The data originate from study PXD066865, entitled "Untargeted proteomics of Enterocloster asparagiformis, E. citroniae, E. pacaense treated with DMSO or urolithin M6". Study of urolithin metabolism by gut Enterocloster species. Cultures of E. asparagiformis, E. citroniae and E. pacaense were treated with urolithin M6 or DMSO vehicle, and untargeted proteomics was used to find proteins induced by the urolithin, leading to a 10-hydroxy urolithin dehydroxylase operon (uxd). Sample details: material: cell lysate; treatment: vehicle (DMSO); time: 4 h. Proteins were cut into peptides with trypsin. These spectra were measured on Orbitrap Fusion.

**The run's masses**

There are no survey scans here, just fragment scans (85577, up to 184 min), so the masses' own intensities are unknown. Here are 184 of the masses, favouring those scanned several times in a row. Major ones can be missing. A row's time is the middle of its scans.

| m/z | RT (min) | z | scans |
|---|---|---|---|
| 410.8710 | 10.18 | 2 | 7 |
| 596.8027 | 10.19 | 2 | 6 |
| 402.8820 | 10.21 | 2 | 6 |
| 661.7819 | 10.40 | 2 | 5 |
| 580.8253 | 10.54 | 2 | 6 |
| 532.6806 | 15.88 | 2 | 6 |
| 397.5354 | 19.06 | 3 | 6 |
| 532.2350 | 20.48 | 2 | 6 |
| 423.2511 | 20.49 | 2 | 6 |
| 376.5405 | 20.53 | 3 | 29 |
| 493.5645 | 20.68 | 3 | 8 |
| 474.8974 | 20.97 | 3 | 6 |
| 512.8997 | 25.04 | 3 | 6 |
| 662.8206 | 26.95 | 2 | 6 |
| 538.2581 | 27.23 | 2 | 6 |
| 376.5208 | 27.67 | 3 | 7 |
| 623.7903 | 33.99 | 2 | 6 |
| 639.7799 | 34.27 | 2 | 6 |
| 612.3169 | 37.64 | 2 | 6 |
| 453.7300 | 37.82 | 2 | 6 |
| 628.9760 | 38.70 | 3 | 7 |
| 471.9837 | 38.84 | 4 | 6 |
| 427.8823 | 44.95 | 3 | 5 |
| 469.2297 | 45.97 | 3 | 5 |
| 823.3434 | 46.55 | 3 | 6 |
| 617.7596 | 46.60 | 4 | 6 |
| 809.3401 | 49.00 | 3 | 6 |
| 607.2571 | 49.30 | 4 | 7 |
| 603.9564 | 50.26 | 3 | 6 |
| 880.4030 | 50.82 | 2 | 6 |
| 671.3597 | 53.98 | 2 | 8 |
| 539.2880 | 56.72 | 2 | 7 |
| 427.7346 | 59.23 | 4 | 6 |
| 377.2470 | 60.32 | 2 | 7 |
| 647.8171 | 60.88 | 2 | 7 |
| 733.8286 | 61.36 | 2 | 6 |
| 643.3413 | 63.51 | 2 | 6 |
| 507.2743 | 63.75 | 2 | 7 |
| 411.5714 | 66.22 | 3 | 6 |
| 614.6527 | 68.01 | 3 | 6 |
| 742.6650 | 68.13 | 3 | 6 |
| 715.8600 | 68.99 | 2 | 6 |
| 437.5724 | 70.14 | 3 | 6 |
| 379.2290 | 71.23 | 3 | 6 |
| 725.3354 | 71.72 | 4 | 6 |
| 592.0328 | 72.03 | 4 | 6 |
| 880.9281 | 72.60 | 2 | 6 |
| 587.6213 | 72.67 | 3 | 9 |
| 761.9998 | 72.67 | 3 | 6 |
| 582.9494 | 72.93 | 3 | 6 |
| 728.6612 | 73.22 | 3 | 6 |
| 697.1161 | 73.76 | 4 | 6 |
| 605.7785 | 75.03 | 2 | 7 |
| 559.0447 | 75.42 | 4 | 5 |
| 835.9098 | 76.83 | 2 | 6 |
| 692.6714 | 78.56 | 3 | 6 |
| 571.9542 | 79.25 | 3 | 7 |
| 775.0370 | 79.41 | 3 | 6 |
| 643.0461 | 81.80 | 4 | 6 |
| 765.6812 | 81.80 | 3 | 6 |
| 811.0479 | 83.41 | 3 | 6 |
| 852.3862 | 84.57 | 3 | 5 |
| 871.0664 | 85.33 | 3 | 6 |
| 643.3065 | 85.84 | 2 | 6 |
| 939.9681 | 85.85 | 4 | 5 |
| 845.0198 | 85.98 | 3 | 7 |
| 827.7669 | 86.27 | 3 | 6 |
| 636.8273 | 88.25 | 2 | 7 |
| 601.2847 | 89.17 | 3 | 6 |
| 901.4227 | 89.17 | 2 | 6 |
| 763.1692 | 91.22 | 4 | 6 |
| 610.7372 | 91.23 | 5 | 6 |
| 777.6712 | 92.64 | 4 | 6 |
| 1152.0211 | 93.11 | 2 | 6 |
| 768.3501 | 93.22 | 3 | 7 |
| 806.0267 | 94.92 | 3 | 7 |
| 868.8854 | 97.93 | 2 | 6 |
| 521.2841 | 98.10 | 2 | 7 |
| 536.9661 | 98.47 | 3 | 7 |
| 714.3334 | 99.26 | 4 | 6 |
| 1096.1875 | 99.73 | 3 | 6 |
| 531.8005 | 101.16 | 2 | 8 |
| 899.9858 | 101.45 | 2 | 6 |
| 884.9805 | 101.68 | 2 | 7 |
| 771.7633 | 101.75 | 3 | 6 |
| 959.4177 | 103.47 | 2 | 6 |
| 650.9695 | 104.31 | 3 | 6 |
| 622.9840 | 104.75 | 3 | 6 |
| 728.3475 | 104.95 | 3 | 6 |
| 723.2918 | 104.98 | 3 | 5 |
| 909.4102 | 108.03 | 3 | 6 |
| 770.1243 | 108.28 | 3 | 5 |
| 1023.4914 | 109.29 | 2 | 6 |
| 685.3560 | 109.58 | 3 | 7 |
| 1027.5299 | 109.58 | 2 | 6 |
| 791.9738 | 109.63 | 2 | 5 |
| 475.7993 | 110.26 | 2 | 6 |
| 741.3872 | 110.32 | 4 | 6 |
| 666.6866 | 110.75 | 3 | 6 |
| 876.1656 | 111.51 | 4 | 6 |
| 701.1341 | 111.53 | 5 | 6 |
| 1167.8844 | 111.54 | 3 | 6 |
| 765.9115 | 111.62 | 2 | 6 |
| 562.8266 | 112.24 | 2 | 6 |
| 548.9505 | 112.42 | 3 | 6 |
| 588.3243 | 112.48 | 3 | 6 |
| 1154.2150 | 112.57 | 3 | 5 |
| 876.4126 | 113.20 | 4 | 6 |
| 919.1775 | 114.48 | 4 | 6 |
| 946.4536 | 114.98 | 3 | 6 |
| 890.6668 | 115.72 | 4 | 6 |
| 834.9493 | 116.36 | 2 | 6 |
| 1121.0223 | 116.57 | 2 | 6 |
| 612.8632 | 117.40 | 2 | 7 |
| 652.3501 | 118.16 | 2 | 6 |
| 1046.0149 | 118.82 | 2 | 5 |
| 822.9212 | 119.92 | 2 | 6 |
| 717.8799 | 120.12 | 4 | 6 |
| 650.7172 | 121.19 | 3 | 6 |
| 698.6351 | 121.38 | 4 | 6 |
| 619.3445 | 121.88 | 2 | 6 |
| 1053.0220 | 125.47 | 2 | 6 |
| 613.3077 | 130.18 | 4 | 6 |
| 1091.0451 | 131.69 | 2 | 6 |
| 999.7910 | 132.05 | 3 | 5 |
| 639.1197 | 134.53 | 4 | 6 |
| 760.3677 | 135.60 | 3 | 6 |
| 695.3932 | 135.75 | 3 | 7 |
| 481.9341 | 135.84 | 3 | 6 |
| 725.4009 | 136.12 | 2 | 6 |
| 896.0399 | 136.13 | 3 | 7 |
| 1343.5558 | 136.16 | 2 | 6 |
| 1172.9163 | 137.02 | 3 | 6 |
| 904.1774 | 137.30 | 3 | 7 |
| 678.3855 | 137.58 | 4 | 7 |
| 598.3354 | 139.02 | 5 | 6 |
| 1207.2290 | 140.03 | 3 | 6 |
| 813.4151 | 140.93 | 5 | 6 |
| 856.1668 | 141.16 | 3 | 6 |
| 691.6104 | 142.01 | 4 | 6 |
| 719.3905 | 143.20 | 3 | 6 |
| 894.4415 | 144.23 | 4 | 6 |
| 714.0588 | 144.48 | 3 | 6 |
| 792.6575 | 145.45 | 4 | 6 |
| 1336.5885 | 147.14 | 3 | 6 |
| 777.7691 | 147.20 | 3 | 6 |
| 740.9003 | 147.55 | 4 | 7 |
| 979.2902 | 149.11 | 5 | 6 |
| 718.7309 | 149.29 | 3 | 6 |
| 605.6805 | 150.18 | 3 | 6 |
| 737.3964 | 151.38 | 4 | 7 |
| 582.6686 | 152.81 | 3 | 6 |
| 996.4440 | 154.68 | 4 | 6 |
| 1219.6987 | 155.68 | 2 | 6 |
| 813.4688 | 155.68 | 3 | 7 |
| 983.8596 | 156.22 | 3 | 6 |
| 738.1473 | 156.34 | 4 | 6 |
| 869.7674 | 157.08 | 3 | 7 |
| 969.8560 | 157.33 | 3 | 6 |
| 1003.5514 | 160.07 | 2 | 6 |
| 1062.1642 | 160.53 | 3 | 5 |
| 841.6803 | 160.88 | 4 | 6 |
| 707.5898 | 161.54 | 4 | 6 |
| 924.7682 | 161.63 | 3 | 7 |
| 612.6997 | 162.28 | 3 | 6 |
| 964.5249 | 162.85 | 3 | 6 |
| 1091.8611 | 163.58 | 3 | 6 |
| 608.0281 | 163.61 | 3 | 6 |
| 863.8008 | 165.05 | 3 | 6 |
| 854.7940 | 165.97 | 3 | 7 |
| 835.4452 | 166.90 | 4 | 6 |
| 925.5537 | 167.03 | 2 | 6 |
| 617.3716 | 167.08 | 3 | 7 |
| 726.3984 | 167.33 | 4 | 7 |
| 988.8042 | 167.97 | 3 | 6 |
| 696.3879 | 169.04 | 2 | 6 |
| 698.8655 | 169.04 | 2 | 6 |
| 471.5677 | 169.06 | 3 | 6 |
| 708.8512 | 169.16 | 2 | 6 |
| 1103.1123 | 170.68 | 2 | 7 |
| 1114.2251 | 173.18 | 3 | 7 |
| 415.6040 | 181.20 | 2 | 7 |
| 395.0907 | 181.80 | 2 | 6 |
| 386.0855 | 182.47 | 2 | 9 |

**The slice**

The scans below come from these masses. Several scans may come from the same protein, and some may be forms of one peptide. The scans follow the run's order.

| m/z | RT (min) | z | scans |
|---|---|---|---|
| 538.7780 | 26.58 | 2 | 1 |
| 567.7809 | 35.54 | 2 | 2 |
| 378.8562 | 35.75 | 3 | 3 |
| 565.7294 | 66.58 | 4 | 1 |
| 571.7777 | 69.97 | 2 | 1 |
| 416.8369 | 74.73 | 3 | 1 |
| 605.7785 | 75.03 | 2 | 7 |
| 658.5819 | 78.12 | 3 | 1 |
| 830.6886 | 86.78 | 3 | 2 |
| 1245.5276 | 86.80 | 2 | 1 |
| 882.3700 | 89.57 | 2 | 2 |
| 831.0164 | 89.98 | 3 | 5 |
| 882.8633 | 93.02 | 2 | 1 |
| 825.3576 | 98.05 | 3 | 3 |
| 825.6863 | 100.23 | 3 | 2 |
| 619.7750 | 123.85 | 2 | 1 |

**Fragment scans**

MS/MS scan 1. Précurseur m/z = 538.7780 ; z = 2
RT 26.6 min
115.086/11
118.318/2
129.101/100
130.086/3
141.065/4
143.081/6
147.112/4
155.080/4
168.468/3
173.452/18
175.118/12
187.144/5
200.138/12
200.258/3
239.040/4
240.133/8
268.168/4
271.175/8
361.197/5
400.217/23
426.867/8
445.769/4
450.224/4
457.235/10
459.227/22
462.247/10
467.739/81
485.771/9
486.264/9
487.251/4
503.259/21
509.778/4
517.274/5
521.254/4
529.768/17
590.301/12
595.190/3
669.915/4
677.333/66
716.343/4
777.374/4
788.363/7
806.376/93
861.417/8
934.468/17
Peak labels:
  806.38 y6
  467.74 y7++
  677.33 y5
  400.22 b4
  459.23 y7-NH3++
  503.26 y8++
  934.47 y7
  529.77 p-H2O++
  175.12 y1
  200.14 internal AK
  590.30 y4
  115.09 a2
  462.25 y3
  271.18 b3
  788.36 y6-H2O
  143.08 b2
  361.20 y2
  487.25 b5
Possible identities: {"AAKESQTWR": 0.99}
Source protein: Argininosuccinate lyase (GPL26_29645, A0AA41FMU1, Enterocloster citroniae)

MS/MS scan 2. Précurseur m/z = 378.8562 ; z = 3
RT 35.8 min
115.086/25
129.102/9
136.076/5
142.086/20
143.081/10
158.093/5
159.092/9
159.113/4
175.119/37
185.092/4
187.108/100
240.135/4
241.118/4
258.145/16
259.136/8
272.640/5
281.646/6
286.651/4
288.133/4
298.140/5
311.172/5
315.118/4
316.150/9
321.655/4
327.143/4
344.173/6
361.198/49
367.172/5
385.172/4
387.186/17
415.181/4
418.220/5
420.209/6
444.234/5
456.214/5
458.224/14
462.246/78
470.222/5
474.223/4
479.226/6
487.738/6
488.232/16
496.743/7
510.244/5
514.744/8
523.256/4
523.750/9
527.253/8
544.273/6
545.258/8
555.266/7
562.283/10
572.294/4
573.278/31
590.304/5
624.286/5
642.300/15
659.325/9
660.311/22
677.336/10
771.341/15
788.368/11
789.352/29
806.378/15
Against scan 1, the neutral mass is about 58.01 Da heavier. The peaks in common include scan 1's b2, y1, y2, y3, y4, y5 and y6. Moved by the same mass, divided by the ion's charge: scan 1's b4 to 458.22, b5 to 545.26, y7++ to 496.74.
Peak labels:
  462.25 y3
  361.20 y2
  175.12 y1
  573.28 y4-NH3
  789.35 y6-NH3
  115.09 a2
  660.31 y5-NH3
  387.19 internal AK[+58.0055]E
  488.23 y7-NH3++
  258.15 internal AK[+58.0055]
  806.38 y6
  458.22 b4
  788.37 y6-H2O
  677.34 y5
  143.08 b2
  159.09 W immonium
  316.15 internal K[+58.0055]E
  659.33 y5-H2O
  523.75 y8-NH3++
  545.26 b5
  496.74 y7++
  344.17 y2-NH3
  487.74 y7-H2O++
  590.30 y4
  158.09 y1-NH3
  298.14 internal K[+58.0055]E-H2O
  444.23 y3-H2O
  311.17 b3-H2O
  288.13 internal TW
  572.29 y4-H2O
  474.22 internal AK[+58.0055]ES
  523.26 y8-H2O++
  286.65 y4-H2O++
Possible identities: {"AAK[+58.0055]ESQTWR": 0.75}
Source protein: Argininosuccinate lyase (GPL26_29645, A0AA41FMU1, Enterocloster citroniae), if the peptide is right

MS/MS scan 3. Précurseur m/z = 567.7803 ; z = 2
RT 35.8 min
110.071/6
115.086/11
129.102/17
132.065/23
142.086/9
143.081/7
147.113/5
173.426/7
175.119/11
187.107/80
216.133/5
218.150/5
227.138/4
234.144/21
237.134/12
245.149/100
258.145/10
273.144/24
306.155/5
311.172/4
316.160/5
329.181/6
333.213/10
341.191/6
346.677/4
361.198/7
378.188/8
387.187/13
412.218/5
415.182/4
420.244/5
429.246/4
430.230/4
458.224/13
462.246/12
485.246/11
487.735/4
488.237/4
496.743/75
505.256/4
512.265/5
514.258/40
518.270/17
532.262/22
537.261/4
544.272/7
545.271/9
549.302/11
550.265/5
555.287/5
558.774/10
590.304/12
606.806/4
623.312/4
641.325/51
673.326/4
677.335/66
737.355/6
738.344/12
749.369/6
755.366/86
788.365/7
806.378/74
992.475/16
Relative to scan 1, the neutral mass is about 58.00 Da heavier. Shared peaks include scan 1's b2, y1, y2, y3, y4, y5 and y6. Moved by the same mass, divided by the ion's charge: scan 1's b3 to 329.18, b4 to 458.22, y7 to 992.48, y7++ to 496.74, y8++ to 532.26.
Peak labels:
  496.74 y7++
  806.38 y6
  677.34 y5
  532.26 y8++
  992.48 y7
  387.19 internal AK[+58.0055]E
  458.22 b4
  590.30 y4
  462.25 y3
  175.12 y1
  115.09 a2
  558.77 p-H2O++
  143.08 b2
  788.37 y6-H2O
  361.20 y2
  329.18 b3
  430.23 a4
  311.17 b3-H2O
  488.24 y7-H2O++ isotope
  487.74 y7-H2O++
Possible identities: {"AAK[+58.0055]ESQTWR": 0.75}
Source protein: Argininosuccinate lyase (GPL26_29645, A0AA41FMU1, Enterocloster citroniae), if the peptide is right

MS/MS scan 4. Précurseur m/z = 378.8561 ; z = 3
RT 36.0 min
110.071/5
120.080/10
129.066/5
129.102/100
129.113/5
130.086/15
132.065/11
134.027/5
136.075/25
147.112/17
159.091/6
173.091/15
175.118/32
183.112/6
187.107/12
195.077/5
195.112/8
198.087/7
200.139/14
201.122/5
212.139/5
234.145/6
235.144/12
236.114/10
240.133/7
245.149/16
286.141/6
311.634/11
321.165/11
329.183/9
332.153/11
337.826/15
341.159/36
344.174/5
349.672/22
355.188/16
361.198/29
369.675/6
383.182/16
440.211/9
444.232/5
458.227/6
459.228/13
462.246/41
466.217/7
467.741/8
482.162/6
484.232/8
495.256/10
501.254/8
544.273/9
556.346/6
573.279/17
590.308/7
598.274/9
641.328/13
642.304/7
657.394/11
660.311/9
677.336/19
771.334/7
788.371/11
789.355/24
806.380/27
Relative to scan 1, the neutral mass is about 58.01 Da heavier. Recurring here: that scan's y1, y2, y3, y4, y5 and y6. Moved by the same mass: scan 1's b3 to 329.18, b4 to 458.23.
Peak labels:
  462.25 y3
  175.12 y1
  361.20 y2
  806.38 y6
  789.36 y6-NH3
  677.34 y5
  573.28 y4-NH3
  788.37 y6-H2O
  440.21 b4-H2O
  329.18 b3
  660.31 y5-NH3
  590.31 y4
  458.23 b4
  159.09 W immonium
  444.23 y3-H2O
  129.11 R immonium
  344.17 y2-NH3
Possible identities: {"AAK[+58.0055]ESQTWR": 0.50}
Source protein: Argininosuccinate lyase (GPL26_29645, A0AA41FMU1, Enterocloster citroniae), if the peptide is right

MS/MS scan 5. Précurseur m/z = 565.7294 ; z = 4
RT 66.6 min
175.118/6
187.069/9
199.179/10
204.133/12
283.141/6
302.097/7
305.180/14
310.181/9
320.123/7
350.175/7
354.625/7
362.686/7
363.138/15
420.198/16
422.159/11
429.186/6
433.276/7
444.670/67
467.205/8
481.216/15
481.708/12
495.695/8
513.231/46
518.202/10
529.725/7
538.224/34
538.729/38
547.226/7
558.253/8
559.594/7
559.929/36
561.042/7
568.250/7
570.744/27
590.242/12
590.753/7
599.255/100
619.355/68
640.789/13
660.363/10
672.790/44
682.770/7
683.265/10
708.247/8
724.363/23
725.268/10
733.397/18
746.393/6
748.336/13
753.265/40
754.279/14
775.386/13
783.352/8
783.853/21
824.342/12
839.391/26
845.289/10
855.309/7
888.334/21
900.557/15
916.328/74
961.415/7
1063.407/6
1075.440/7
Peak labels:
  599.26 y12++
  916.33 b7
  513.23 y10++
  672.79 y13++
  753.27 b6
  570.74 y11++
  839.39 y8
  724.36 y7
  888.33 a7
  420.20 y8++
  305.18 y3
  640.79 y13-CH4SO++
  204.13 y2
  660.36 y7-CH4SO
  725.27 a6
  187.07 internal GE
  362.69 y7++
  433.28 y4
  320.12 internal FGD
  302.10 internal DGE
  429.19 b4
Possible identities: {"AGYHC[+58.0055]YYFGDGEDGSM[+15.9949]KTGK": 0.90}
Source protein: Argininosuccinate lyase (GPL26_29645, A0AA41FMU1, Enterocloster citroniae)

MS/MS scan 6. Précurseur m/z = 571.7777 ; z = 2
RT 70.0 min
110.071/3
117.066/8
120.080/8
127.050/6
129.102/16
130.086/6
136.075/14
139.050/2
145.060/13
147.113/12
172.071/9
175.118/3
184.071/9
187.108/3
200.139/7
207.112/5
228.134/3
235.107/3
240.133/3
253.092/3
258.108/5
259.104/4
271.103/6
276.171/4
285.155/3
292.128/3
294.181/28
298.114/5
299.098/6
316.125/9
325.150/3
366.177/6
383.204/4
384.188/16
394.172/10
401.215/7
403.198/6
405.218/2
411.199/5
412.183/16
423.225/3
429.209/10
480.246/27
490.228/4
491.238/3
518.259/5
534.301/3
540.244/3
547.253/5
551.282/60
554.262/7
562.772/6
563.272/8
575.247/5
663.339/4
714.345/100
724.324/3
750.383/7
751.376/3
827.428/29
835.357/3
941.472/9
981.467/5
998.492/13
Peak labels:
  714.35 y6
  551.28 y5
  827.43 y7
  294.18 y2
  480.25 y4
  129.10 y1-H2O
  412.18 b5-NH3
  136.08 Y immonium
  998.49 y9
  145.06 b2
  147.11 y1
  429.21 b5
  184.07 b3-H2O
  172.07 internal GN
  316.13 b4
  941.47 y8
  120.08 F immonium
  117.07 a2
  563.27 p-H2O++ isotope
  200.14 internal NL-CO
  401.22 a5
  562.77 p-H2O++
  299.10 b4-NH3
  127.05 b2-H2O
  130.09 y1-NH3
  575.25 b6-NH3
  981.47 y9-NH3
  207.11 internal YA-CO
  298.11 b4-H2O
  258.11 internal AGE
  411.20 b5-H2O
  259.10 internal SGN
  276.17 y2-H2O
  228.13 internal NL
  285.16 internal GNL
  423.23 y3
  491.24 y9-NH3++
  292.13 internal YAG
  235.11 internal YA
  405.22 y3-H2O
Possible identities: {"GSGNLYAGEFK": 0.90, "GSGNIYAGEFK": 0.10}
Source protein: Argininosuccinate lyase (GPL26_29645, A0AA41FMU1, Enterocloster citroniae)

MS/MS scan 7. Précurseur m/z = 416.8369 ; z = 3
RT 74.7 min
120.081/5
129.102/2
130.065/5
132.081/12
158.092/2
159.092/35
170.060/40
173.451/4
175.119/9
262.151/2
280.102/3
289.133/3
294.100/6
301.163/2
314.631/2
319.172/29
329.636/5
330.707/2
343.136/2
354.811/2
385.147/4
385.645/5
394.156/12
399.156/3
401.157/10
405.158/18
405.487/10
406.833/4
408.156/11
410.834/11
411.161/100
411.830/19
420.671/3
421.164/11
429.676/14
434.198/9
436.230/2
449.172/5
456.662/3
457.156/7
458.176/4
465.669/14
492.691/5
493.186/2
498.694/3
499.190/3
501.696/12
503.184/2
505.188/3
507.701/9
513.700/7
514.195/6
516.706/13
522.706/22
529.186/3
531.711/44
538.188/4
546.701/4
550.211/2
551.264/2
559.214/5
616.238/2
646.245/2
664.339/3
Peak labels:
  411.16 p-NH3+++
  531.71 y9++
  159.09 W immonium
  319.17 y3
  522.71 y9-H2O++
  410.83 p-H2O+++
  175.12 y1
  434.20 y4
  120.08 F immonium
  449.17 y8-H2O++
  458.18 y8++
  385.15 y7-H2O++
  158.09 y1-NH3
  262.15 y2
  354.81 y9+++
  301.16 y3-H2O
Possible identities: {"WFQSVEDGSR with a calcium ion in place of two protons (+37.947 Da) (unlocalised)": 0.90}
Source protein: Argininosuccinate lyase (GPL26_29645, A0AA41FMU1, Enterocloster citroniae)

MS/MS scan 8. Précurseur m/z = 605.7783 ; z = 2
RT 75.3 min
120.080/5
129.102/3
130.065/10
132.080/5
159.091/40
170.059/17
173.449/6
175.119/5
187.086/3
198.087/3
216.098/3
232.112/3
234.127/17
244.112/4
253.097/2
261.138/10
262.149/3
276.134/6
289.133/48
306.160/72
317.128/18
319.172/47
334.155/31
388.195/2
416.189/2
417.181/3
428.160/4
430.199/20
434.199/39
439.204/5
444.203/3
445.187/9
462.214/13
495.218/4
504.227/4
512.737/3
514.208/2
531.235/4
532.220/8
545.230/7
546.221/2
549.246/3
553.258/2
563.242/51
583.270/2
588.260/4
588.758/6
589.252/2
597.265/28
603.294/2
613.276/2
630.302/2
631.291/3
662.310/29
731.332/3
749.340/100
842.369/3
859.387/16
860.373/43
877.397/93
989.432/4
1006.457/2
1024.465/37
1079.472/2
Compared with scan 7, the neutral mass is about 37.95 Da lighter. Shared peaks include scan 7's y1, y2, y3 and y4. Moved by the same mass, divided by the ion's charge: scan 7's y8++ to 439.20, y9++ to 512.74.
Peak labels:
  749.34 y7
  877.40 y8
  306.16 a2
  563.24 y5
  319.17 y3
  860.37 y8-NH3
  159.09 W immonium
  434.20 y4
  1024.47 y9
  334.16 b2
  662.31 y6
  597.27 p-NH3++
  430.20 y8-H2O++
  859.39 y8-H2O
  462.21 b3
  445.19 b3-NH3
  532.22 b4-NH3
  545.23 y5-H2O
  276.13 internal FQ
  120.08 F immonium
  175.12 y1
  439.20 y8++
  504.23 y9-NH3++
  531.24 b4-H2O
  731.33 y7-H2O
  444.20 b3-H2O
  262.15 y2
  549.25 b4
  198.09 internal QS-H2O
  512.74 y9++
  216.10 internal QS
  631.29 b5-NH3
  416.19 y4-H2O
  630.30 b5-H2O
  1006.46 y9-H2O
Possible identities: {"WFQSVEDGSR": 0.99}
Source protein: Argininosuccinate lyase (GPL26_29645, A0AA41FMU1, Enterocloster citroniae)

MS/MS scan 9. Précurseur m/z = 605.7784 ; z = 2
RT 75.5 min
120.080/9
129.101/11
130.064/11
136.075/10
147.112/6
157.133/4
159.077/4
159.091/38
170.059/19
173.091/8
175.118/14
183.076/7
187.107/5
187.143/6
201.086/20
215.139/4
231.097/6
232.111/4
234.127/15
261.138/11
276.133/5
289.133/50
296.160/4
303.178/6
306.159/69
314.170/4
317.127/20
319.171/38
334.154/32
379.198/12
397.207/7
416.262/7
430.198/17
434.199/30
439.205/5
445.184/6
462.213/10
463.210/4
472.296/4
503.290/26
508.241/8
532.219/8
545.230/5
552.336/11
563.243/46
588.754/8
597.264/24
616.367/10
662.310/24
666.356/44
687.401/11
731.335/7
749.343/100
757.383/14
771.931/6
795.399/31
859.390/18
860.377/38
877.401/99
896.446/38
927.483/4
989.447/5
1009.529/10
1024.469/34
Same precursor as scan 8 and at about the same time. Recurring here: scan 8's y3, y4, y5, y6, y7, y8, y8++ and y9.
Peak labels:
  749.34 y7
  877.40 y8
  306.16 a2
  563.24 y5
  159.09 W immonium
  319.17 y3
  860.38 y8-NH3
  1024.47 y9
  334.15 b2
  434.20 y4
  597.26 p-NH3++
  662.31 y6
  859.39 y8-H2O
  430.20 y8-H2O++
  175.12 y1
  462.21 b3
  120.08 F immonium
  532.22 b4-NH3
  731.34 y7-H2O
  445.18 b3-NH3
  276.13 internal FQ
  545.23 y5-H2O
  439.21 y8++
  187.11 internal SV
Possible identities: {"WFQSVEDGSR": 0.99}
Source protein: Argininosuccinate lyase (GPL26_29645, A0AA41FMU1, Enterocloster citroniae)

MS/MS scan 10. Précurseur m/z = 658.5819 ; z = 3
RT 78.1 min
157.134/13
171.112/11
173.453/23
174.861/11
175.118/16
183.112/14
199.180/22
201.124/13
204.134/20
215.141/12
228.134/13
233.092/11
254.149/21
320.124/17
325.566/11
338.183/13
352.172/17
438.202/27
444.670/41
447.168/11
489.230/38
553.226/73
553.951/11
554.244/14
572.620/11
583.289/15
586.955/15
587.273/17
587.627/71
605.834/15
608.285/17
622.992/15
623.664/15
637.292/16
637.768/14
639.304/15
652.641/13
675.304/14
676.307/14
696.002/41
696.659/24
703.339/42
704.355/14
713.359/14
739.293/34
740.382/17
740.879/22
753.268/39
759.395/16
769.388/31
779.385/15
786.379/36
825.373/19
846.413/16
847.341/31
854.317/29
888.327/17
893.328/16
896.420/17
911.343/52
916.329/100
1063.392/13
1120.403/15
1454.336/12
Against scan 5, the neutral mass is about 286.16 Da lighter. The peaks in common include that scan's b6 and b7. Moved by the same mass: scan 5's y7 to 438.20 (y4 here), y8 to 553.23 (y5 here).
Peak labels:
  916.33 b7
  553.23 y5
  911.34 y9
  753.27 b6
  489.23 y5-CH4SO
  739.29 y7
  847.34 y9-CH4SO
  854.32 y8
  438.20 y4
  320.12 internal FGD
  893.33 y9-H2O
  1120.40 b9
  1063.39 b8
  447.17 y9-H2O++
Possible identities: {"AGYHC[+58.0055]YYFGDGEDGSM[+15.9949]K": 0.90}
Source protein: Argininosuccinate lyase (GPL26_29645, A0AA41FMU1, Enterocloster citroniae)

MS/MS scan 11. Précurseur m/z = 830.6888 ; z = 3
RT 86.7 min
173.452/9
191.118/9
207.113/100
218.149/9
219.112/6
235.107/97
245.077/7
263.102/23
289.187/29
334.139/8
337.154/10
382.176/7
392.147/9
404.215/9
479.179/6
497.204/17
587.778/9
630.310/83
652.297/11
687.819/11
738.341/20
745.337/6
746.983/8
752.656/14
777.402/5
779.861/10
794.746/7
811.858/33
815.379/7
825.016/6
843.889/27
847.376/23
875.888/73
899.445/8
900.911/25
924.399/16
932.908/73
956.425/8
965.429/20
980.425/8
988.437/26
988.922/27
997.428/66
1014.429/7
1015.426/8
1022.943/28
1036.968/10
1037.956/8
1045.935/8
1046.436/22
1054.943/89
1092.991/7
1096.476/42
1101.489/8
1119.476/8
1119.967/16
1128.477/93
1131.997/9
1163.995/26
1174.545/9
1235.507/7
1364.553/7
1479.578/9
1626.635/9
Peak labels:
  207.11 a2
  235.11 b2
  1128.48 y20++
  1054.94 y19++
  630.31 y6
  932.91 y17++
  875.89 y16++
  997.43 y18++
  1096.48 y20-CH4SO++
  811.86 y14++
  289.19 y3
  1022.94 y19-CH4SO++
  988.92 y18-NH3++
  843.89 y16-CH4SO++
  1164.00 y21++
  900.91 y17-CH4SO++
  847.38 y15++
  263.10 internal FD
  1046.44 y19-NH3++
  965.43 y18-CH4SO++
  738.34 y13++
  497.20 b4
  1119.97 y20-NH3++
  924.40 y17-NH3++
  752.66 y20+++
  687.82 y12++
  652.30 y11++
  779.86 y14-CH4SO++
  1174.55 y10
  218.15 y2
  1132.00 y21-CH4SO++
  392.15 internal FDE
  191.12 internal AF-CO
  587.78 y10++
  404.22 y4
  1045.94 y19-H2O++
  334.14 internal AFD
  1119.48 y20-H2O++
  815.38 y15-CH4SO++
  245.08 internal DE
  382.18 b3
  825.02 p-NH3+++
  745.34 y7
  219.11 internal AF
Possible identities: {"YAFDENGAM[+15.9949]TAEWSRDPEDAAK": 0.99}
Source protein: Argininosuccinate lyase (GPL26_29645, A0AA41FMU1, Enterocloster citroniae)

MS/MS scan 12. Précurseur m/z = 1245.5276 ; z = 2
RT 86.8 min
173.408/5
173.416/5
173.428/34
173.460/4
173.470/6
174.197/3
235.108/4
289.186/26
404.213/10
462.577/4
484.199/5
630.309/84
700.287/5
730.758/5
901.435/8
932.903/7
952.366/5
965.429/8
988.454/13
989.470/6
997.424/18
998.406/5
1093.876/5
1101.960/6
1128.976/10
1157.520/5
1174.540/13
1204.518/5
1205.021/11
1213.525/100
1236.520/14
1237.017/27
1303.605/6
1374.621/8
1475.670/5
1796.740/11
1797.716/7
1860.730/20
Same neutral mass as scan 11, in a different charge state and at about the same time. Recurring here: that scan's b2, y3, y4, y6, y10, y17++ and y18++.
Peak labels:
  1213.53 p-CH4SO++
  630.31 y6
  1237.02 p-NH3++
  289.19 y3
  1860.73 b16
  997.42 y18++
  1236.52 p-H2O++
  988.45 y9
  1174.54 y10
  1796.74 b16-CH4SO
  404.21 y4
  901.44 y8
  965.43 y18-CH4SO++
  1374.62 y12
  932.90 y17++
  1303.61 y11
  484.20 internal PEDAA
  1475.67 y13
  1157.52 y10-NH3
  235.11 b2
Possible identities: {"YAFDENGAM[+15.9949]TAEWSRDPEDAAK": 0.99}
Source protein: Argininosuccinate lyase (GPL26_29645, A0AA41FMU1, Enterocloster citroniae)

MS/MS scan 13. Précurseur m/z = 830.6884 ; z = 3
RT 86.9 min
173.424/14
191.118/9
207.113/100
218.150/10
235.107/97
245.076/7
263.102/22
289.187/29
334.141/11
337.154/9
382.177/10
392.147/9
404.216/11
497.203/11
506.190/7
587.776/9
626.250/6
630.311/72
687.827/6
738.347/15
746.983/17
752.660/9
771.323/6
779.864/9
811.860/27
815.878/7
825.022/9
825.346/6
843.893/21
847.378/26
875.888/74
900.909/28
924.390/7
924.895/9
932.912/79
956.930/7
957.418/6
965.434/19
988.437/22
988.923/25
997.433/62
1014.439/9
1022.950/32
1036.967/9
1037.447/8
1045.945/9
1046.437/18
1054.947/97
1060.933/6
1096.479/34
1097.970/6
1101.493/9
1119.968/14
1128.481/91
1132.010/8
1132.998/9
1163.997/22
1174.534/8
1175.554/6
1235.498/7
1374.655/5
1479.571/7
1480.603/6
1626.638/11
The same precursor as scan 11 and at about the same time. Shared peaks include that scan's y15++, y16++, y17++, y18++, y19++, y20++, y20+++ and y21++.
Peak labels:
  207.11 a2
  1054.95 y19++
  235.11 b2
  1128.48 y20++
  932.91 y17++
  875.89 y16++
  630.31 y6
  997.43 y18++
  1096.48 y20-CH4SO++
  1022.95 y19-CH4SO++
  289.19 y3
  900.91 y17-CH4SO++
  811.86 y14++
  847.38 y15++
  988.92 y18-NH3++
  988.44 y18-H2O++
  1164.00 y21++
  263.10 internal FD
  843.89 y16-CH4SO++
  965.43 y18-CH4SO++
  1046.44 y19-NH3++
  738.35 y13++
  1119.97 y20-NH3++
  497.20 b4
  404.22 y4
  334.14 internal AFD
  218.15 y2
  382.18 b3
  1045.95 y19-H2O++
  924.90 y17-NH3++ isotope
  752.66 y20+++
  587.78 y10++
  392.15 internal FDE
  779.86 y14-CH4SO++
  825.02 p-NH3+++
  924.39 y17-NH3++
  245.08 internal DE
  506.19 internal FDEN
  626.25 b5
  687.83 y12++
Possible identities: {"YAFDENGAM[+15.9949]TAEWSRDPEDAAK": 0.99}
Source protein: Argininosuccinate lyase (GPL26_29645, A0AA41FMU1, Enterocloster citroniae)

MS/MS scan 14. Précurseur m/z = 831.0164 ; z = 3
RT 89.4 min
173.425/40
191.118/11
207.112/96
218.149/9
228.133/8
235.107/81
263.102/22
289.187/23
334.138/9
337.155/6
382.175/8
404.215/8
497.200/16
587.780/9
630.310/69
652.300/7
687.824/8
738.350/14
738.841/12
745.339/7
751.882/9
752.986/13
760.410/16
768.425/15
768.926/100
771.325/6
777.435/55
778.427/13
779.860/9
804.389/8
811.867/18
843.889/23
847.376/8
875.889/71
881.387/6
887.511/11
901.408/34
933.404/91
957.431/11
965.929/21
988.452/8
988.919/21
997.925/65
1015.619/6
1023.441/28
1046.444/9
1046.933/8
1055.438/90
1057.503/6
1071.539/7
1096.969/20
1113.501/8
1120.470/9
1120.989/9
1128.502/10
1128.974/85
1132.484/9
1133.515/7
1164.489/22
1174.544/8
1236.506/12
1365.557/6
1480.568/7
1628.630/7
Compared with scan 11, the neutral mass is about 0.98 Da heavier. The peaks in common include that scan's y10, y10++, y11++, y12++, y13++, y14++, y15++ and y16++. Moved by the same mass, divided by the ion's charge: that scan's y17++ to 933.40, y18++ to 997.93, y19++ to 1055.44, y20++ to 1128.97, y20+++ to 752.99.
Peak labels:
  207.11 a2
  933.40 y17++
  1055.44 y19++
  1128.97 y20++
  235.11 b2
  875.89 y16++
  630.31 y6
  997.93 y18++
  901.41 y17-CH4SO++
  1023.44 y19-CH4SO++
  843.89 y16-CH4SO++
  289.19 y3
  1164.49 y21++
  263.10 internal FD
  965.93 y18-CH4SO++
  988.92 y18-H2O++
  1096.97 y20-CH4SO++
  811.87 y14++
  497.20 b4
  738.35 y13++
  752.99 y20+++
  1132.48 y21-CH4SO++
  218.15 y2
  1120.47 y20-NH3++
  587.78 y10++
  334.14 internal AFD
  779.86 y14-CH4SO++
  1046.44 y19-H2O++
  1174.54 y10
  382.18 b3
  1046.93 y19-NH3++
  847.38 y15++
  404.22 y4
  687.82 y12++
  745.34 y7
  652.30 y11++
Possible identities: {"YAFDEN[+0.9840]GAM[+15.9949]TAEWSRDPEDAAK": 0.99}
Source protein: Argininosuccinate lyase (GPL26_29645, A0AA41FMU1, Enterocloster citroniae)

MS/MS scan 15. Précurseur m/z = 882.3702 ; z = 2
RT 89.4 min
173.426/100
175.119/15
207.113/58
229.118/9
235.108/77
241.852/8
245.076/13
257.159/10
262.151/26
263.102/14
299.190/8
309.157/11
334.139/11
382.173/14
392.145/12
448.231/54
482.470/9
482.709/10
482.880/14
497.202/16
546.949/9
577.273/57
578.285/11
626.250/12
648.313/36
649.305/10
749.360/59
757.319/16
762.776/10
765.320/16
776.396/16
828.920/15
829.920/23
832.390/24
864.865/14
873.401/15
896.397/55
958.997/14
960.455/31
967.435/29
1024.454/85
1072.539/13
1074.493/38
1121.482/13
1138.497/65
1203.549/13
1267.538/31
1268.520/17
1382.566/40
Against scan 12, the neutral mass is about 726.31 Da lighter. Recurring here: scan 12's b2. Moved by the same mass: scan 12's y8 to 175.12 (y1 here), y10 to 448.23 (y3 here), y12 to 648.31 (y5 here), y13 to 749.36 (y6 here).
Peak labels:
  1024.45 y9
  235.11 b2
  1138.50 y10
  749.36 y6
  207.11 a2
  577.27 y4
  896.40 y7
  448.23 y3
  1382.57 y12
  1074.49 y10-CH4SO
  648.31 y5
  960.46 y9-CH4SO
  1267.54 y11
  967.44 y8
  262.15 y2
  832.39 y7-CH4SO
  765.32 y13++
  497.20 b4
  175.12 y1
  382.17 b3
  263.10 internal FD
  245.08 internal DE
  626.25 b5
  392.15 internal FDE
  334.14 internal AFD
Possible identities: {"YAFDENGAM[+15.9949]TAEWSR": 0.99}
Source protein: Argininosuccinate lyase (GPL26_29645, A0AA41FMU1, Enterocloster citroniae)

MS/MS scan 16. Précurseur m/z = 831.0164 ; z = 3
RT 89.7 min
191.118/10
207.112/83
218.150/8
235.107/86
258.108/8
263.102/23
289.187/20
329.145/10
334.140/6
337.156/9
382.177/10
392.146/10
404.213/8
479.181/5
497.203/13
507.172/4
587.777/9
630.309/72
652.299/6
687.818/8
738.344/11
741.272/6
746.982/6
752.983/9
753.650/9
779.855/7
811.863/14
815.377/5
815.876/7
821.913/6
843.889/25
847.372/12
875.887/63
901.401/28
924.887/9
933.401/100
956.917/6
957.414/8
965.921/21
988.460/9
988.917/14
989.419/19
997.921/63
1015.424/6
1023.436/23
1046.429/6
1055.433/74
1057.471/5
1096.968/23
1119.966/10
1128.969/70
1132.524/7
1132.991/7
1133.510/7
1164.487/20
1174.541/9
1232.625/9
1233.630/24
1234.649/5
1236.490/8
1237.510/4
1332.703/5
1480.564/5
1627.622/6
Same precursor as scan 14 and at about the same time. Recurring here: scan 14's y15++, y16++, y17++, y18++, y19++, y20++, y20+++ and y21++.
Peak labels:
  933.40 y17++
  235.11 b2
  207.11 a2
  1055.43 y19++
  630.31 y6
  1128.97 y20++
  875.89 y16++
  997.92 y18++
  901.40 y17-CH4SO++
  843.89 y16-CH4SO++
  1096.97 y20-CH4SO++
  263.10 internal FD
  1023.44 y19-CH4SO++
  965.92 y18-CH4SO++
  1164.49 y21++
  289.19 y3
  989.42 y18-H2O++ isotope
  988.92 y18-H2O++
  811.86 y14++
  497.20 b4
  847.37 y15++
  738.34 y13++
  392.15 internal FDE
  382.18 b3
  1119.97 y20-H2O++
  752.98 y20+++
  1174.54 y10
  988.46 y9
  587.78 y10++
  924.89 y17-NH3++
  687.82 y12++
  404.21 y4
  218.15 y2
  258.11 internal DAA
  779.86 y14-CH4SO++
  815.88 y15-CH4SO++ isotope
  1046.43 y19-H2O++
  334.14 internal AFD
  652.30 y11++
  741.27 b6
  815.38 y15-CH4SO++
  507.17 internal FDEN[+0.9840]
Possible identities: {"YAFDEN[+0.9840]GAM[+15.9949]TAEWSRDPEDAAK": 0.99}
Source protein: Argininosuccinate lyase (GPL26_29645, A0AA41FMU1, Enterocloster citroniae)

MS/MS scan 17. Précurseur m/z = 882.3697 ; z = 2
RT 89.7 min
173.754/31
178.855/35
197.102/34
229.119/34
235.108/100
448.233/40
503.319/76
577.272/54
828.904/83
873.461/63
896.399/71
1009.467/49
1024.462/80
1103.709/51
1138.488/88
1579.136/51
Same precursor as scan 15 and at about the same time. The peaks in common include scan 15's b2, y3, y4, y7, y9 and y10.
Peak labels:
  235.11 b2
  1138.49 y10
  1024.46 y9
  896.40 y7
  577.27 y4
  448.23 y3
Possible identities: {"YAFDENGAM[+15.9949]TAEWSR": 0.90}
Source protein: Argininosuccinate lyase (GPL26_29645, A0AA41FMU1, Enterocloster citroniae)

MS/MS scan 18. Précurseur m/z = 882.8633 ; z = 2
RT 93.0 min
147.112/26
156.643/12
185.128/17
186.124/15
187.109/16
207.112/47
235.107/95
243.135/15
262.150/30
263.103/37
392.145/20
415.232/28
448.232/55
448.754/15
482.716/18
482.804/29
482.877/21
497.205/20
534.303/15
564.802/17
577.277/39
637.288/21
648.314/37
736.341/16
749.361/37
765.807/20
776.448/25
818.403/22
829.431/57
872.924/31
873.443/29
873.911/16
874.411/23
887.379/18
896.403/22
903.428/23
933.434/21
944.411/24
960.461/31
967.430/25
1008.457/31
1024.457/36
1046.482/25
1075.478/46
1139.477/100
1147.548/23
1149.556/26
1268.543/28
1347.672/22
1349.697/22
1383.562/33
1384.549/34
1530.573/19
Relative to scan 15, the neutral mass is about 0.99 Da heavier. Recurring here: that scan's y2, y3, y4, y5, y6, y7, y8 and y9. Shifted by that mass, divided by the ion's charge: that scan's y10 to 1139.48, y11 to 1268.54, y12 to 1383.56, y13++ to 765.81.
Peak labels:
  1139.48 y10
  235.11 b2
  448.23 y3
  207.11 a2
  1075.48 y10-CH4SO
  577.28 y4
  749.36 y6
  263.10 internal FD
  648.31 y5
  1024.46 y9
  1383.56 y12
  960.46 y9-CH4SO
  262.15 y2
  1268.54 y11
  967.43 y8
  896.40 y7
  392.15 internal FDE
  765.81 y13++
  497.21 b4
Possible identities: {"YAFDEN[+0.9840]GAM[+15.9949]TAEWSR": 0.99}
Source protein: Argininosuccinate lyase (GPL26_29645, A0AA41FMU1, Enterocloster citroniae)

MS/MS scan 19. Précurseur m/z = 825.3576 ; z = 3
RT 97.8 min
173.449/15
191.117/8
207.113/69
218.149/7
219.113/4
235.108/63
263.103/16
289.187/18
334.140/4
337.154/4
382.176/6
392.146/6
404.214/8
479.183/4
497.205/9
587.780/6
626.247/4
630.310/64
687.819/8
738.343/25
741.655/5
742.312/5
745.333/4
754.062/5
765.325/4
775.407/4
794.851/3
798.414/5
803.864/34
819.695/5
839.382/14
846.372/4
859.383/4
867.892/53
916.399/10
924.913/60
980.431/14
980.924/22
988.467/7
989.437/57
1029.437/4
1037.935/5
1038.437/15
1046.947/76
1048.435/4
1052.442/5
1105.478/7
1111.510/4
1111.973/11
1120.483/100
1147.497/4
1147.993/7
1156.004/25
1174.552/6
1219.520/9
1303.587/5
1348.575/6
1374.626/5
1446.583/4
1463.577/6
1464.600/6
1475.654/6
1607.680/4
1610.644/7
Compared with scan 12, this peptide measures about 15.99 Da lighter. Shared peaks include scan 12's b2, y3, y4, y6, y9, y10, y11 and y12. Moved by the same mass, divided by the ion's charge: that scan's y17++ to 924.91, y18++ to 989.44.
Peak labels:
  1120.48 y20++
  1046.95 y19++
  207.11 a2
  630.31 y6
  235.11 b2
  924.91 y17++
  989.44 y18++
  867.89 y16++
  803.86 y14++
  738.34 y13++
  1156.00 y21++
  980.92 y18-NH3++
  289.19 y3
  263.10 internal FD
  1038.44 y19-NH3++
  839.38 y15++
  980.43 y18-H2O++
  1111.97 y20-NH3++
  916.40 y17-NH3++
  497.21 b4
  404.21 y4
  191.12 internal AF-CO
  687.82 y12++
  988.47 y9
  1147.99 y21-NH3++ isotope
  218.15 y2
  587.78 y10++
  1174.55 y10
  382.18 b3
  392.15 internal FDE
  1374.63 y12
  1303.59 y11
  1037.94 y19-H2O++
  859.38 y16-NH3++
  334.14 internal AFD
  1147.50 y21-NH3++
  626.25 b5
  745.33 y7
  219.11 internal AF
  794.85 y14-H2O++
Possible identities: {"YAFDENGAMTAEWSRDPEDAAK": 0.99}
Source protein: Argininosuccinate lyase (GPL26_29645, A0AA41FMU1, Enterocloster citroniae)

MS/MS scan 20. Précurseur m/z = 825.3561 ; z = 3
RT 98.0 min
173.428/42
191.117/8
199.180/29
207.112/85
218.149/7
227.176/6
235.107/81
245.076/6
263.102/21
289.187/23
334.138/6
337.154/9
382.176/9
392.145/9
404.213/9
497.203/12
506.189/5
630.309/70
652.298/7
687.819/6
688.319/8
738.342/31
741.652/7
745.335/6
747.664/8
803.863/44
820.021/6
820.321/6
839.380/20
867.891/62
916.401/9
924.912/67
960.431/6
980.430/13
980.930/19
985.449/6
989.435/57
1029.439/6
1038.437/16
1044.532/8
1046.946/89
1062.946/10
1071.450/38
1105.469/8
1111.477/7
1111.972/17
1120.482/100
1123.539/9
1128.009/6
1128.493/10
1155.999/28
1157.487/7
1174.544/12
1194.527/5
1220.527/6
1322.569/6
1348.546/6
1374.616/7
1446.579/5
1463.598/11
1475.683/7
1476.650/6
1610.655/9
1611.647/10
The same precursor as scan 19 and at about the same time. Recurring here: that scan's y14++, y15++, y16++, y17++, y18++, y19++, y20++ and y21++.
Peak labels:
  1120.48 y20++
  1046.95 y19++
  207.11 a2
  235.11 b2
  630.31 y6
  924.91 y17++
  867.89 y16++
  989.44 y18++
  803.86 y14++
  738.34 y13++
  1156.00 y21++
  289.19 y3
  263.10 internal FD
  839.38 y15++
  980.93 y18-H2O++ isotope
  1111.97 y20-NH3++
  1038.44 y19-NH3++
  980.43 y18-H2O++
  1174.54 y10
  497.20 b4
  404.21 y4
  392.15 internal FDE
  916.40 y17-NH3++
  382.18 b3
  688.32 y12++ isotope
  1111.48 y20-H2O++
  652.30 y11++
  1475.68 y13
  218.15 y2
  1374.62 y12
  687.82 y12++
  245.08 internal DE
  334.14 internal AFD
  745.34 y7
  506.19 internal FDEN
Possible identities: {"YAFDENGAMTAEWSRDPEDAAK": 0.99}
Source protein: Argininosuccinate lyase (GPL26_29645, A0AA41FMU1, Enterocloster citroniae)

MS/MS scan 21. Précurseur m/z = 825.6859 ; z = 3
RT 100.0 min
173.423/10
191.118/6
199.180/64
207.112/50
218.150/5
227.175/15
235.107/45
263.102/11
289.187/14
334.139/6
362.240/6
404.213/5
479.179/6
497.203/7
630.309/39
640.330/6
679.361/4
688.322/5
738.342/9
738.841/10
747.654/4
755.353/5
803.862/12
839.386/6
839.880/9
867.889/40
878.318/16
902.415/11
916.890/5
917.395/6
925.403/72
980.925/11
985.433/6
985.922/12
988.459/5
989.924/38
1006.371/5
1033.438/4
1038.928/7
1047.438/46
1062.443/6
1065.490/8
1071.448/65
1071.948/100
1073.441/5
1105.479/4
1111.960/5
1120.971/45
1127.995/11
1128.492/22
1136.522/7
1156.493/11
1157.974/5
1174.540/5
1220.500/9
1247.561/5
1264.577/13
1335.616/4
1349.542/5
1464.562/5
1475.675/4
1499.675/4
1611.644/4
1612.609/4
Against scan 19, this peptide measures about 0.98 Da heavier. The peaks in common include that scan's y3, y4, y6, y10, y13++, y14++, y15++ and y16++. Moved by the same mass, divided by the ion's charge: that scan's y17++ to 925.40, y18++ to 989.92, y19++ to 1047.44, y20++ to 1120.97, y21++ to 1156.49.
Peak labels:
  925.40 y17++
  207.11 a2
  1047.44 y19++
  235.11 b2
  1120.97 y20++
  867.89 y16++
  630.31 y6
  989.92 y18++
  289.19 y3
  803.86 y14++
  1156.49 y21++
  980.93 y18-H2O++
  263.10 internal FD
  738.84 y13++ isotope
  738.34 y13++
  839.88 y15++ isotope
  1038.93 y19-NH3++
  497.20 b4
  917.40 y17-NH3++ isotope
  334.14 internal AFD
  839.39 y15++
  218.15 y2
  1111.96 y20-H2O++
  404.21 y4
  1174.54 y10
  916.89 y17-NH3++
  1475.68 y13
  747.65 y20+++
Possible identities: {"YAFDEN[+0.9840]GAMTAEWSRDPEDAAK": 0.99}
Source protein: Argininosuccinate lyase (GPL26_29645, A0AA41FMU1, Enterocloster citroniae)

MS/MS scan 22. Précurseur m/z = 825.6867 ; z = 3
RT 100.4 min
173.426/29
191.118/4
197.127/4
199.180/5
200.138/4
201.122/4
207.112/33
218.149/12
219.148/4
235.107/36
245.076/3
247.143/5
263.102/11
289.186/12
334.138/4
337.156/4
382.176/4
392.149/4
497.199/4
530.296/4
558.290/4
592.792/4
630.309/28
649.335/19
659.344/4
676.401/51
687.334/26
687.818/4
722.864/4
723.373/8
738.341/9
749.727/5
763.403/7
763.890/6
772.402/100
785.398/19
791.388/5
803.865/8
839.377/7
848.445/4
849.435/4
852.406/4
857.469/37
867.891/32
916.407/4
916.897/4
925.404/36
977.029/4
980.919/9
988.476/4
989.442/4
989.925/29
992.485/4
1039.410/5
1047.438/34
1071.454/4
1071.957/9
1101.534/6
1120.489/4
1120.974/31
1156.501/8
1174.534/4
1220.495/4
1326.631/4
The same precursor as scan 21 and at about the same time. Shared peaks include that scan's y14++, y15++, y16++, y17++, y18++, y19++, y20++ and y21++.
Peak labels:
  235.11 b2
  925.40 y17++
  1047.44 y19++
  207.11 a2
  867.89 y16++
  1120.97 y20++
  989.93 y18++
  630.31 y6
  289.19 y3
  218.15 y2
  263.10 internal FD
  980.92 y18-H2O++
  738.34 y13++
  803.87 y14++
  1156.50 y21++
  839.38 y15++
  687.82 y12++
  200.14 y2-H2O
  382.18 b3
  201.12 y2-NH3
  334.14 internal AFD
  497.20 b4
  916.41 y17-H2O++
  916.90 y17-NH3++
  1174.53 y10
  988.48 y9
  245.08 internal DE
Possible identities: {"YAFDEN[+0.9840]GAMTAEWSRDPEDAAK": 0.99}
Source protein: Argininosuccinate lyase (GPL26_29645, A0AA41FMU1, Enterocloster citroniae)

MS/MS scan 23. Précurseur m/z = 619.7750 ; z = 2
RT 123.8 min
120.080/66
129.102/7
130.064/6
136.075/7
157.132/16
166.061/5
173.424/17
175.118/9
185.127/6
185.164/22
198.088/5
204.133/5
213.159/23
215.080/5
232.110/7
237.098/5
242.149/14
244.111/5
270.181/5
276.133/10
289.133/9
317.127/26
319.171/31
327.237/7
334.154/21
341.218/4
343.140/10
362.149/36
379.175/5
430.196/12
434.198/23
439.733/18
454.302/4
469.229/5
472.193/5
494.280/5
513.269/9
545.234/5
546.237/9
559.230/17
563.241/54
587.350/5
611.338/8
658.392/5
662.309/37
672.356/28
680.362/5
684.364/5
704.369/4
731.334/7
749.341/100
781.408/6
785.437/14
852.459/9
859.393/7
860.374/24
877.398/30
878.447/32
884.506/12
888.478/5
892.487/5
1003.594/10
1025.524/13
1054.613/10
Compared with scan 9, the neutral mass is about 27.99 Da heavier. The peaks in common include that scan's y1, y3, y4, y5, y6, y7 and y8. Shifted by that mass: scan 9's b2 to 362.15.
Peak labels:
  749.34 y7
  120.08 F immonium
  563.24 y5
  662.31 y6
  362.15 b2
  319.17 y3
  877.40 y8
  860.37 y8-NH3
  434.20 y4
  334.15 a2
  559.23 b4-H2O
  430.20 y8-H2O++
  276.13 internal FQ
  175.12 y1
  731.33 y7-H2O
  859.39 y8-H2O
  545.23 y5-H2O
  215.08 b1
  472.19 b3-H2O
Possible identities: {"[+27.9949]-WFQSVEDGSR": 0.90}
Source protein: Argininosuccinate lyase (GPL26_29645, A0AA41FMU1, Enterocloster citroniae)

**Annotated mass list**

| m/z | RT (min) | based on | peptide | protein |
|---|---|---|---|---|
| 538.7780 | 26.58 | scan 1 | AAKESQTWR | Argininosuccinate lyase (A0AA41FMU1) |
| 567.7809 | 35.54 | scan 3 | AAK[+58.0055]ESQTWR (uncertain) | Argininosuccinate lyase (A0AA41FMU1), if the peptide is right |
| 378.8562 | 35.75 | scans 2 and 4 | AAK[+58.0055]ESQTWR (uncertain) | Argininosuccinate lyase (A0AA41FMU1), if the peptide is right |
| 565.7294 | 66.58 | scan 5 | AGYHC[+58.0055]YYFGDGEDGSM[+15.9949]KTGK | Argininosuccinate lyase (A0AA41FMU1) |
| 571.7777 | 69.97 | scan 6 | GSGNLYAGEFK | Argininosuccinate lyase (A0AA41FMU1) |
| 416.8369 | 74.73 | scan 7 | WFQSVEDGSR + a calcium ion in place of two protons (+37.947 Da) (site open) | Argininosuccinate lyase (A0AA41FMU1) |
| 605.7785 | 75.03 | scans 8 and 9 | WFQSVEDGSR | Argininosuccinate lyase (A0AA41FMU1) |
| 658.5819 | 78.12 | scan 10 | AGYHC[+58.0055]YYFGDGEDGSM[+15.9949]K | Argininosuccinate lyase (A0AA41FMU1) |
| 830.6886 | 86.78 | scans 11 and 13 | YAFDENGAM[+15.9949]TAEWSRDPEDAAK | Argininosuccinate lyase (A0AA41FMU1) |
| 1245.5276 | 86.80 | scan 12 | YAFDENGAM[+15.9949]TAEWSRDPEDAAK | Argininosuccinate lyase (A0AA41FMU1) |
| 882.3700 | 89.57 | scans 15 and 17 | YAFDENGAM[+15.9949]TAEWSR | Argininosuccinate lyase (A0AA41FMU1) |
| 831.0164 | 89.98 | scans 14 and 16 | YAFDEN[+0.9840]GAM[+15.9949]TAEWSRDPEDAAK | Argininosuccinate lyase (A0AA41FMU1) |
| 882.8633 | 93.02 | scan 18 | YAFDEN[+0.9840]GAM[+15.9949]TAEWSR | Argininosuccinate lyase (A0AA41FMU1) |
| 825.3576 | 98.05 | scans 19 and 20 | YAFDENGAMTAEWSRDPEDAAK | Argininosuccinate lyase (A0AA41FMU1) |
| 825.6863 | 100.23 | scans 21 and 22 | YAFDEN[+0.9840]GAMTAEWSRDPEDAAK | Argininosuccinate lyase (A0AA41FMU1) |
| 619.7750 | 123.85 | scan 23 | [+27.9949]-WFQSVEDGSR | Argininosuccinate lyase (A0AA41FMU1) |

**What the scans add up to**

- Scans 1, 5, 6, 7, 8, 9, 10, 11, 12, 13, 14, 15, 16, 17, 18, 19, 20, 21, 22 and 23: 7 peptides of Argininosuccinate lyase (GPL26_29645, A0AA41FMU1, Enterocloster citroniae). These scans cover residues 208-229, 242-260, 291-301 and 361-380 of its 543 residues. Scans 2, 3 and 4 may belong here too.